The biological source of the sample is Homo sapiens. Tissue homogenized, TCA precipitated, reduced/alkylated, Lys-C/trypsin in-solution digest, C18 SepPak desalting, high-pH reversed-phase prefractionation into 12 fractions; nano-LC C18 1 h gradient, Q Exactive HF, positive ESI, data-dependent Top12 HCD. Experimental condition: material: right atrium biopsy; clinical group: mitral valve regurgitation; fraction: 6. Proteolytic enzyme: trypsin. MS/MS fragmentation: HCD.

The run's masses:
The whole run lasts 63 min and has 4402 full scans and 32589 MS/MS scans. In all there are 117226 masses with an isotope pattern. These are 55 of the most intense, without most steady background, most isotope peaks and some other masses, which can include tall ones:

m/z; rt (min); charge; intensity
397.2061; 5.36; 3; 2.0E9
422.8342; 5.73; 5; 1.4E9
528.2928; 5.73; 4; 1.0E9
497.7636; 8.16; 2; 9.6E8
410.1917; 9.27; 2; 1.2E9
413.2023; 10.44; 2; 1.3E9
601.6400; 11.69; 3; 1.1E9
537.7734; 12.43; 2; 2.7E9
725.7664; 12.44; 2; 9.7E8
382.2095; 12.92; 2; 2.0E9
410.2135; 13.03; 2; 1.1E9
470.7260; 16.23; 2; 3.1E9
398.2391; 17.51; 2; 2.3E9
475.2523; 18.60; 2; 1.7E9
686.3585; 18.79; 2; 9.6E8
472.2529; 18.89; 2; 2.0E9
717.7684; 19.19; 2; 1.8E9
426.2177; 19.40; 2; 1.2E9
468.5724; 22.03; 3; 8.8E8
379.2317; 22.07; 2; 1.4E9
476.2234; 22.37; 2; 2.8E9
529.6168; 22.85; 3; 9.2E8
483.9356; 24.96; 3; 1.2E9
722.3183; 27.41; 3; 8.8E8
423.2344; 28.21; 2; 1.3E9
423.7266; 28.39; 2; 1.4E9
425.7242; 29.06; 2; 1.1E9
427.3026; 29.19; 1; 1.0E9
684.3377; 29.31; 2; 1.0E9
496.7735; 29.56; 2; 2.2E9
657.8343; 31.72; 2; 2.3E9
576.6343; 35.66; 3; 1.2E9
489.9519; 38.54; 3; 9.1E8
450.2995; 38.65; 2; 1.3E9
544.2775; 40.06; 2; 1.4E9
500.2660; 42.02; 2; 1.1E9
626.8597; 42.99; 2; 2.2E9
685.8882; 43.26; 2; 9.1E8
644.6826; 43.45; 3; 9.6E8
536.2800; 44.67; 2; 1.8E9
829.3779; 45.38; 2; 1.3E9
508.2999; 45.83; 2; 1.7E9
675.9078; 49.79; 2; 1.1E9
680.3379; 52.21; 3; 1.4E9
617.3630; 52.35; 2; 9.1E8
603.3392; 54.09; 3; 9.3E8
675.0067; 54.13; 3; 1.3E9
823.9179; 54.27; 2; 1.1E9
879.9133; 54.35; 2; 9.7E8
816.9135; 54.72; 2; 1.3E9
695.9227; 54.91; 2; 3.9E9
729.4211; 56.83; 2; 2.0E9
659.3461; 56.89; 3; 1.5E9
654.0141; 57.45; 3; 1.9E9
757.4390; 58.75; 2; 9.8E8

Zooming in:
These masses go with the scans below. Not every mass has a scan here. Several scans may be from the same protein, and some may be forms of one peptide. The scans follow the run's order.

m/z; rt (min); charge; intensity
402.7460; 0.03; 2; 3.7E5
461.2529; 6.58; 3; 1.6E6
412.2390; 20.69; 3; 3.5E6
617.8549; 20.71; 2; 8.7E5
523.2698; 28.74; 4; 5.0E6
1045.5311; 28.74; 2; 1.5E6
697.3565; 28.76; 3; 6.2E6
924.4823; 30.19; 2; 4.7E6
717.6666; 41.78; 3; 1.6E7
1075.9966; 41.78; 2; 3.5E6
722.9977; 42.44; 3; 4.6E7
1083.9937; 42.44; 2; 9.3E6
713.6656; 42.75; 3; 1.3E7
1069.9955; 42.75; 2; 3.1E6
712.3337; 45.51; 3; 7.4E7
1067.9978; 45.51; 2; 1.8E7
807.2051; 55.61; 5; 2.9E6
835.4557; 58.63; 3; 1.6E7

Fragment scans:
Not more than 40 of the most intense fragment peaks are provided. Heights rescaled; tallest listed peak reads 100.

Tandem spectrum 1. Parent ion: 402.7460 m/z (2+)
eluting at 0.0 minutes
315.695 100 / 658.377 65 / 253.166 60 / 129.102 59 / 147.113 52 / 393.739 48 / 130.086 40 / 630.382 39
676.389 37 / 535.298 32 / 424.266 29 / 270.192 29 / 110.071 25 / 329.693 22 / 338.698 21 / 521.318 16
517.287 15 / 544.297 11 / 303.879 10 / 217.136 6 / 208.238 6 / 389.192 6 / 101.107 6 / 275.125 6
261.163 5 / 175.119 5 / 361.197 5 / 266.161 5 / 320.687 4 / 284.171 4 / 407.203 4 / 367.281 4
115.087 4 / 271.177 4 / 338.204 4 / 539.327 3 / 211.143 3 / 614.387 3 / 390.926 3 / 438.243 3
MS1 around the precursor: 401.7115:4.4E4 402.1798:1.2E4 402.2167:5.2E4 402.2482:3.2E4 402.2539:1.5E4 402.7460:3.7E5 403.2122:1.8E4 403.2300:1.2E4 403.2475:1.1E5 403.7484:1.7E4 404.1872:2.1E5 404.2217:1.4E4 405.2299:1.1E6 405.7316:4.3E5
Sequence: LRPGPHK, probability 0.98
Fragment annotation: 101.107: imm(K); 110.071: imm(H); 129.102: y1-H2O; 130.086: y1-NH3; 147.113: y1; 253.166: b2-NH3; 261.163: b5++; 266.161: y2-H2O; 270.192: b2; 284.171: y2; 320.687: b6-H2O++; 329.693: b6++; 389.192: PGPH internal; 393.739: precursor-H2O++; 424.266: b4; 438.243: y4; 521.318: b5; 535.298: y5; 630.382: a6; 658.377: b6

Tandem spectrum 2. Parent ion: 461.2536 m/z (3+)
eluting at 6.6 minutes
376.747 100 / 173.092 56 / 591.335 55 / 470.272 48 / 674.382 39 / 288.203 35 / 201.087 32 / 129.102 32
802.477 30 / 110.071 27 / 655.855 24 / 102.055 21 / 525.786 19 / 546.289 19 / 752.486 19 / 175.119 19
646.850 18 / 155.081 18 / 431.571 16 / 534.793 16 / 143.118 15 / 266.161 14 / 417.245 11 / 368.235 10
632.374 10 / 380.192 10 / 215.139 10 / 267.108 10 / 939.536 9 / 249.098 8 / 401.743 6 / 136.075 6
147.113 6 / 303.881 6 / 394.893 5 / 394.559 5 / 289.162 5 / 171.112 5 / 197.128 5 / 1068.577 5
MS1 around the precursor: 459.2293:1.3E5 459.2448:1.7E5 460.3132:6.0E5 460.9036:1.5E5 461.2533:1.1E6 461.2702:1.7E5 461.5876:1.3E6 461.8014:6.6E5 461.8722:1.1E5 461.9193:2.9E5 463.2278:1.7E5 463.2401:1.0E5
Sequence: AEIEHKKEELR, probability 0.99
Fragment annotation: 102.055: imm(E); 110.071: imm(H); 173.092: a2; 175.119: y1; 201.087: b2; 249.098: EH-H2O internal; 266.161: HK internal; 267.108: EH internal; 288.203: y2; 380.192: IEH internal; 394.559: y9+++; 394.893: y9+++ M+1; 401.743: y6++; 417.245: y3; 470.272: y7++; 525.786: y8-H2O++; 534.793: y8++; 546.289: y4; 591.335: y9++; 646.850: y10-H2O++; 655.855: y10++; 674.382: y5; 802.477: y6; 939.536: y7; 1068.577: y8

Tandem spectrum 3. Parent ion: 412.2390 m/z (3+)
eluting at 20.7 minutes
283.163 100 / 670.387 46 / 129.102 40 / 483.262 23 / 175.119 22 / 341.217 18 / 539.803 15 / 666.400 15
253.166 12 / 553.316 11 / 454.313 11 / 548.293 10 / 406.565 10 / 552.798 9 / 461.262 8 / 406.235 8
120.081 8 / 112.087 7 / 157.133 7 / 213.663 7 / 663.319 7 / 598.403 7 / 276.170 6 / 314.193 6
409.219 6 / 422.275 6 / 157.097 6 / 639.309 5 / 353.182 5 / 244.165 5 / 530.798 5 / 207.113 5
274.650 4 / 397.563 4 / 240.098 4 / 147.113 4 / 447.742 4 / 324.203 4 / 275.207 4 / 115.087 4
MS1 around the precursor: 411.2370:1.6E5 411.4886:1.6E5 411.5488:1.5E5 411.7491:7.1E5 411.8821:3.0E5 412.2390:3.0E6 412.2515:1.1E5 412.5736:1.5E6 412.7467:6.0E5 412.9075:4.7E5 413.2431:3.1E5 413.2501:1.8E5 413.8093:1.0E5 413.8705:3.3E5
Sequence: LRALTDSFRR, probability 0.99
Fragment annotation: 112.087: imm(R-NH3); 120.081: imm(F); 175.119: y1; 253.166: b2-NH3; 274.650: y4-NH3++; 283.163: y4++; 314.193: y2-NH3; 324.203: b3-NH3; 406.235: precursor-H2O+++; 406.565: precursor-NH3+++; 447.742: y7++; 454.313: b4; 461.262: y3-NH3; 483.262: y8++; 530.798: b9++; 548.293: y4-NH3; 552.798: y9-NH3++; 663.319: y5-NH3; 670.387: b6

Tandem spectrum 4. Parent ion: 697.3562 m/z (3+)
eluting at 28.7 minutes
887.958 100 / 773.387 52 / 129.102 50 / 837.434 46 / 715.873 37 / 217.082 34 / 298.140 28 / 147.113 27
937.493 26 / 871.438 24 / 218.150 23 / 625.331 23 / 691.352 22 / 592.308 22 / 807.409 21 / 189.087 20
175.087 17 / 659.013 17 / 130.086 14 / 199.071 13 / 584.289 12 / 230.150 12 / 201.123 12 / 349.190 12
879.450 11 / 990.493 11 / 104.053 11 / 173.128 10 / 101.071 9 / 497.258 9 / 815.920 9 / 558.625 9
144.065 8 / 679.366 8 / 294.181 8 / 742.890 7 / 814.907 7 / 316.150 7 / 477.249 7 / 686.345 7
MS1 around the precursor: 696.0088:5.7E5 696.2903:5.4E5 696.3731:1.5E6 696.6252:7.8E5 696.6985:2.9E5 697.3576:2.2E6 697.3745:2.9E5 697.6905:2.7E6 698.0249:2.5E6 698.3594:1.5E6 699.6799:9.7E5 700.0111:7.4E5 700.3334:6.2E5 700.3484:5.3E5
Sequence: DTVTKDNGIRPSSLEQMAK, probability 0.99
Fragment annotation: 101.071: imm(Q); 104.053: imm(M); 129.102: y1-H2O; 130.086: y1-NH3; 147.113: y1; 189.087: a2; 199.071: b2-H2O; 201.123: y2-NH3; 217.082: b2; 218.150: y2; 230.150: TK internal; 298.140: b3-H2O; 316.150: b3; 349.190: y3; 477.249: y4; 592.308: y16+++; 625.331: y17+++; 659.013: y18+++; 686.345: b13++; 691.352: precursor-H2O+++; 715.873: y13++; 742.890: b14++; 773.387: y14++; 807.409: b15++; 837.434: y15++; 871.438: b16++; 879.450: y16-NH3++; 887.958: y16++; 937.493: y17++; 990.493: y9

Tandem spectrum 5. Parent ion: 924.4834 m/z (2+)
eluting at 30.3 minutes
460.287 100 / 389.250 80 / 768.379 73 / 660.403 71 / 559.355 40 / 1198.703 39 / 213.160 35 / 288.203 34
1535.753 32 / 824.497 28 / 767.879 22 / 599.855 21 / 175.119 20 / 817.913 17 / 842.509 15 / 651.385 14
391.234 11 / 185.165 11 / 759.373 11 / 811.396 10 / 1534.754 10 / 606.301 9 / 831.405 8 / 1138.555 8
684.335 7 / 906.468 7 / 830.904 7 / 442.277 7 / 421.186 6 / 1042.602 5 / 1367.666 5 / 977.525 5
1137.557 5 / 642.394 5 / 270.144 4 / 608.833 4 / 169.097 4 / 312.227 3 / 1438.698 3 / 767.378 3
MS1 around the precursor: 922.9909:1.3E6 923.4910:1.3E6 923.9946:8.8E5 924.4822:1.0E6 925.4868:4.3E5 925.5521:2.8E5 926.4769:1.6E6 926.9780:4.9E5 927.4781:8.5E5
Sequence: no confident match

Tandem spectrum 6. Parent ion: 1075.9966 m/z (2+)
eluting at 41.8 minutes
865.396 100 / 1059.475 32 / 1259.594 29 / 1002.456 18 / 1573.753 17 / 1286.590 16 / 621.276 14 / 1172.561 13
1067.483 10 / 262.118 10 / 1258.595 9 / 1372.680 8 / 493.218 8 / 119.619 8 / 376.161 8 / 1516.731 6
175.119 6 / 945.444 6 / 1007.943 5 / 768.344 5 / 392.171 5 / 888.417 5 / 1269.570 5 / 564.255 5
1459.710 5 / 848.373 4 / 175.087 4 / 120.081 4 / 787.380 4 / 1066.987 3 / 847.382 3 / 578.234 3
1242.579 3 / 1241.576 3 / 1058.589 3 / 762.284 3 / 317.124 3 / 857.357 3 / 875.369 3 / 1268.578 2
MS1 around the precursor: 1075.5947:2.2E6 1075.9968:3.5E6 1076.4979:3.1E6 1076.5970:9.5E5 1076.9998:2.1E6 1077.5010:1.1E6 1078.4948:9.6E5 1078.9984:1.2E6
Sequence: FNNW[Oxidation]GGSLSLGHPFGATGC[Carbamidomethyl]R, probability 0.90
Fragment annotation: 120.081: imm(F); 175.119: y1; 262.118: b2; 317.124: NW[Oxidation] internal; 376.161: b3; 392.171: y3; 493.218: y4; 564.255: y5; 578.234: b4; 621.276: y6; 762.284: b7-NH3; 768.344: y7; 787.380: y16++; 847.382: y8-H2O; 848.373: y8-NH3; 865.396: y8; 875.369: b8-NH3; 888.417: y17++; 945.444: y18++; 1002.456: y9; 1059.475: y10; 1066.987: precursor-H2O++; 1067.483: precursor-NH3++; 1172.561: y11; 1241.576: y12-H2O; 1242.579: y12-H2O M+1; 1258.595: a12; 1259.594: y12; 1268.578: b12-H2O; 1269.570: b12-NH3; 1286.590: b12; 1372.680: y13; 1459.710: y14; 1516.731: y15; 1573.753: y16

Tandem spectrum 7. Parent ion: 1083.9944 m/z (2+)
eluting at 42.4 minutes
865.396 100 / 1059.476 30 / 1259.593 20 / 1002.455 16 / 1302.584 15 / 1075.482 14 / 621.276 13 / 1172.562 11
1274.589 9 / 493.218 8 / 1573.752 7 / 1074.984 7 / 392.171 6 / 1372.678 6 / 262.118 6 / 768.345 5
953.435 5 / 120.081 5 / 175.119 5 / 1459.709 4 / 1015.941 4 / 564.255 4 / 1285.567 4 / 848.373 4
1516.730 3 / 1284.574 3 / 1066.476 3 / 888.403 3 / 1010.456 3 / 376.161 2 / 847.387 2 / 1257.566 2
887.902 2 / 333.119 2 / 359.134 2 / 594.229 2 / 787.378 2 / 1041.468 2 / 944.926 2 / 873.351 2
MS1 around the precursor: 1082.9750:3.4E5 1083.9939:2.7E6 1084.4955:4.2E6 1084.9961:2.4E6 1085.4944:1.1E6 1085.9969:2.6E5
Compared with scan 6, this peptide measures about 16.00 Da heavier. The peaks in common include scan 6's y10, y11, y12, y13, y14, y15, y16 and y16++. Moved by the same mass, divided by the ion's charge: scan 6's b4 to 594.229, b12 to 1302.584, y18++ to 953.435.
Sequence: FNNW[Dioxidation]GGSLSLGHPFGATGC[Carbamidomethyl]R, probability 0.90
Fragment annotation: 120.081: imm(F); 175.119: y1; 262.118: b2; 333.119: NW[Dioxidation] internal; 359.134: b3-NH3; 376.161: b3; 392.171: y3; 493.218: y4; 564.255: y5; 594.229: b4; 621.276: y6; 768.345: y7; 787.378: y16++; 847.387: y8-H2O; 848.373: y8-NH3; 865.396: y8; 887.902: y17-NH3++; 888.403: b17++; 944.926: y18-NH3++; 953.435: y18++; 1002.455: y9; 1010.456: y19++; 1041.468: y10-H2O; 1059.476: y10; 1074.984: precursor-H2O++; 1075.482: precursor-NH3++; 1172.562: y11; 1259.593: y12; 1274.589: a12; 1284.574: b12-H2O; 1285.567: b12-NH3; 1302.584: b12; 1372.678: y13; 1459.709: y14; 1516.730: y15; 1573.752: y16

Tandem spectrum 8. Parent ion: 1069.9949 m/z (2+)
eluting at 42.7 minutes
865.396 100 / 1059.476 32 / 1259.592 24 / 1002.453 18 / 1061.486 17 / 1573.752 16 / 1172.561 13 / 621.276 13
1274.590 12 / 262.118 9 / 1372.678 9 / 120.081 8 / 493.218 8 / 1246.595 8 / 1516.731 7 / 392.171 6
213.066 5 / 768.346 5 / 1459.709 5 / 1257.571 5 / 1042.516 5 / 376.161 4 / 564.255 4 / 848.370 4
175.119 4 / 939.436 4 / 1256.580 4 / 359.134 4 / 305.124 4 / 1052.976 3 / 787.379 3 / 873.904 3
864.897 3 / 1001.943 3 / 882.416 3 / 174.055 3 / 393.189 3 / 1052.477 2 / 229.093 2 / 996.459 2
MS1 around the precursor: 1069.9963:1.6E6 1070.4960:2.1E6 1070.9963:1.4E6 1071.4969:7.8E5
Compared with scan 6, this peptide measures about 12.00 Da lighter. Recurring here: that scan's y10, y11, y12, y13, y14, y15, y16 and y16++. Moved by the same mass, divided by the ion's charge: scan 6's b12 to 1274.590, y17++ to 882.416, y18++ to 939.436.
Sequence: FNNW[Trp->Kynurenin]GGSLSLGHPFGATGC[Carbamidomethyl]R, probability 0.90
Fragment annotation: 120.081: imm(F); 175.119: y1; 229.093: NN internal; 262.118: b2; 305.124: NW[Trp->Kynurenin] internal; 359.134: b3-NH3; 376.161: b3; 392.171: y3; 493.218: y4; 564.255: y5; 621.276: y6; 768.346: y7; 787.379: y16++; 848.370: y8-NH3; 865.396: y8; 873.904: y17-NH3++; 882.416: y17++; 939.436: y18++; 996.459: y19++; 1002.453: y9; 1059.476: y10; 1061.486: precursor-NH3++; 1172.561: y11; 1246.595: a12; 1256.580: b12-H2O; 1257.571: b12-NH3; 1259.592: y12; 1274.590: b12; 1372.678: y13; 1459.709: y14; 1516.731: y15; 1573.752: y16

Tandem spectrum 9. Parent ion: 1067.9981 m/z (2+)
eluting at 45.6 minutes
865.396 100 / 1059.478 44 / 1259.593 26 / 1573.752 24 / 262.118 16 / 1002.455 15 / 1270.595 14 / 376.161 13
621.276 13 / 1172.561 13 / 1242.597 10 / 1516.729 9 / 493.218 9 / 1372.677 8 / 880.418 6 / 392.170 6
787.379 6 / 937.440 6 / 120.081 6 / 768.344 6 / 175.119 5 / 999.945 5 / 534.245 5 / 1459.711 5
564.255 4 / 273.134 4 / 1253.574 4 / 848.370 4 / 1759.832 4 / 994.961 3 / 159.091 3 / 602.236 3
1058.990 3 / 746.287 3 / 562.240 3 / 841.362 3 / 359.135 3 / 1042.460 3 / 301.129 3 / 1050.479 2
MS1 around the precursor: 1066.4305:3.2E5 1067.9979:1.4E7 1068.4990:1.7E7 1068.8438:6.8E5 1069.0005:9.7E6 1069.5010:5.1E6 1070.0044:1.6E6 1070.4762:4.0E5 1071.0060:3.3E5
Against scan 8, the neutral mass is about 3.99 Da lighter. Shared peaks include that scan's y10, y11, y12, y13, y14, y15, y16 and y16++. Shifted by that mass, divided by the ion's charge: scan 8's b12 to 1270.595, y17++ to 880.418, y18++ to 937.440.
Sequence: FNNWGGSLSLGHPFGATGC[Carbamidomethyl]R, probability 0.99
Fragment annotation: 120.081: imm(F); 159.091: imm(W); 175.119: y1; 262.118: b2; 273.134: NW-CO internal; 301.129: NW internal; 359.135: b3-NH3; 376.161: b3; 392.170: y3; 493.218: y4; 534.245: a4; 562.240: b4; 564.255: y5; 602.236: b5-NH3; 621.276: y6; 746.287: b7-NH3; 768.344: y7; 787.379: y16++; 848.370: y8-NH3; 865.396: y8; 880.418: y17++; 937.440: y18++; 1002.455: y9; 1042.460: y10-NH3; 1058.990: precursor-H2O++; 1059.478: y10; 1172.561: y11; 1242.597: a12; 1253.574: b12-NH3; 1259.593: y12; 1270.595: b12; 1372.677: y13; 1459.711: y14; 1516.729: y15; 1573.752: y16; 1759.832: y17

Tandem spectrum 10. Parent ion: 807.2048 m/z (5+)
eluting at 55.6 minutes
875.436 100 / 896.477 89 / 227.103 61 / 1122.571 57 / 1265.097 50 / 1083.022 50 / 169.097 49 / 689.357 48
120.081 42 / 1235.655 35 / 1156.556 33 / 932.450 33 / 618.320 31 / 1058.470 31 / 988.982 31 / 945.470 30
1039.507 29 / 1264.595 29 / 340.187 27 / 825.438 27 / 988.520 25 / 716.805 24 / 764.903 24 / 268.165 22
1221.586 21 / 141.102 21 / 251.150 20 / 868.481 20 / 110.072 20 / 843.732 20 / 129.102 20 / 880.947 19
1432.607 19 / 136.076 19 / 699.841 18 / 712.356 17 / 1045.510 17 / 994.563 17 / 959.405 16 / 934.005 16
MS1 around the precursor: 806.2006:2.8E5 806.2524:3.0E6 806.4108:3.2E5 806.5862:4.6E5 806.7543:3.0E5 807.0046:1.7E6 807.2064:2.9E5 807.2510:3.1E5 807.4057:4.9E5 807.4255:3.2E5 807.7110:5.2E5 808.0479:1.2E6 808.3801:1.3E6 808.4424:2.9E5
Sequence: FRFNFLAPELPAVSEFSTSETMGHSADRLAAAFAVSR via the M+2 peak, probability 0.90
Fragment annotation: 110.072: imm(H); 120.081: imm(F); 141.102: AP-CO internal; 169.097: AP internal; 227.103: PE internal; 268.165: PAV internal; 340.187: PEL internal; 712.356: b5; 764.903: y15++; 825.438: b6; 868.481: a7; 880.947: y17++; 896.477: b7; 932.450: y27+++; 945.470: y18++; 988.982: y19++; 1039.507: y20++; 1045.510: y30+++; 1083.022: y21++; 1122.571: b9; 1156.556: y22++; 1235.655: b10; 1264.595: y24++; 1265.097: y24++ M+1

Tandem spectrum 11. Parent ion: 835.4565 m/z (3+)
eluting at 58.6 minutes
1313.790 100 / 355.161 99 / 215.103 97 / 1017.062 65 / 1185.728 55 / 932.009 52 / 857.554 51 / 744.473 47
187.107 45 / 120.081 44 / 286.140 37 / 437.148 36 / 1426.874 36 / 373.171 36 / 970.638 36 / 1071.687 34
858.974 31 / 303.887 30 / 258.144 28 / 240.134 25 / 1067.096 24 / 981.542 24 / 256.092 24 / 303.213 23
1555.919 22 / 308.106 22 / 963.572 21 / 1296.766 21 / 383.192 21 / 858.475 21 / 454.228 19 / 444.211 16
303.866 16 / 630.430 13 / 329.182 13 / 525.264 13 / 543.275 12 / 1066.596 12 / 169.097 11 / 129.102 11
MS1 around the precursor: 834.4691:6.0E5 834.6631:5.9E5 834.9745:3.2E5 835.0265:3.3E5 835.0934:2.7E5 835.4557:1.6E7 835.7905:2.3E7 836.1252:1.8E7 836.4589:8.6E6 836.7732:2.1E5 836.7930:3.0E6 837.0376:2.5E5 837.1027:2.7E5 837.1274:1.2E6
Sequence: VDASVAVFC[Carbamidomethyl]EIQNTLINTLIRK, probability 0.99
Fragment annotation: 120.081: imm(F); 129.102: y1-H2O; 187.107: a2; 215.103: b2; 258.144: a3; 286.140: b3; 303.213: y2; 308.106: FC[Carbamidomethyl] internal; 329.182: NTL internal; 355.161: b4-H2O; 373.171: b4; 437.148: FC[Carbamidomethyl]E internal; 454.228: b5-H2O; 525.264: b6-H2O; 543.275: b6; 630.430: y5; 744.473: y6; 857.554: y7; 858.475: y14++; 858.974: y14++ M+1; 932.009: y15++; 970.638: y8; 981.542: y16++; 1017.062: y17++; 1066.596: y18++; 1067.096: y18++ M+1; 1071.687: y9; 1185.728: y10; 1296.766: y11-NH3; 1313.790: y11; 1426.874: y12; 1555.919: y13

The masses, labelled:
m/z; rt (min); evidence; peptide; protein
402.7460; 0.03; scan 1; LRPGPHK; EMILIN3
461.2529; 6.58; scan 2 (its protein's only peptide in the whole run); AEIEHKKEELR; COG1 (rests on one peptide)
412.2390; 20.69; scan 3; LRALTDSFRR; SRI
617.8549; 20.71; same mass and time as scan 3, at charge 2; LRALTDSFRR; SRI
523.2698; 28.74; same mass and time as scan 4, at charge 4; DTVTKDNGIRPSSLEQMAK; HADHB
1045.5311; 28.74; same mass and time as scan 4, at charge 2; DTVTKDNGIRPSSLEQMAK; HADHB
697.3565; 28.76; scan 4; DTVTKDNGIRPSSLEQMAK; HADHB
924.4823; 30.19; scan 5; no label; -
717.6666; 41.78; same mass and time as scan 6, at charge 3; FNNW[Oxidation]GGSLSLGHPFGATGC[Carbamidomethyl]R; HADHB
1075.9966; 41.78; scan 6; FNNW[Oxidation]GGSLSLGHPFGATGC[Carbamidomethyl]R; HADHB
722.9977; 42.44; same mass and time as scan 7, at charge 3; FNNW[Dioxidation]GGSLSLGHPFGATGC[Carbamidomethyl]R; HADHB
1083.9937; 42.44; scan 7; FNNW[Dioxidation]GGSLSLGHPFGATGC[Carbamidomethyl]R; HADHB
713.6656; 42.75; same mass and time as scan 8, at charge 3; FNNW[Trp->Kynurenin]GGSLSLGHPFGATGC[Carbamidomethyl]R; HADHB
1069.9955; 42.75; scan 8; FNNW[Trp->Kynurenin]GGSLSLGHPFGATGC[Carbamidomethyl]R; HADHB
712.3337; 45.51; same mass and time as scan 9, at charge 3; FNNWGGSLSLGHPFGATGC[Carbamidomethyl]R; HADHB
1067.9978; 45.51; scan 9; FNNWGGSLSLGHPFGATGC[Carbamidomethyl]R; HADHB
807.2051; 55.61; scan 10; FRFNFLAPELPAVSEFSTSETMGHSADRLAAAFAVSR via the M+2 peak; HADHB
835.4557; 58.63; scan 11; VDASVAVFC[Carbamidomethyl]EIQNTLINTLIRK; ACADSB

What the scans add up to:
- Scans 4, 6, 7, 8, 9 and 10: 3 peptides of Trifunctional enzyme subunit beta, mitochondrial (HADHB, P55084). These scans cover residues 202-238, 273-291 and 417-436 of its 474 residues.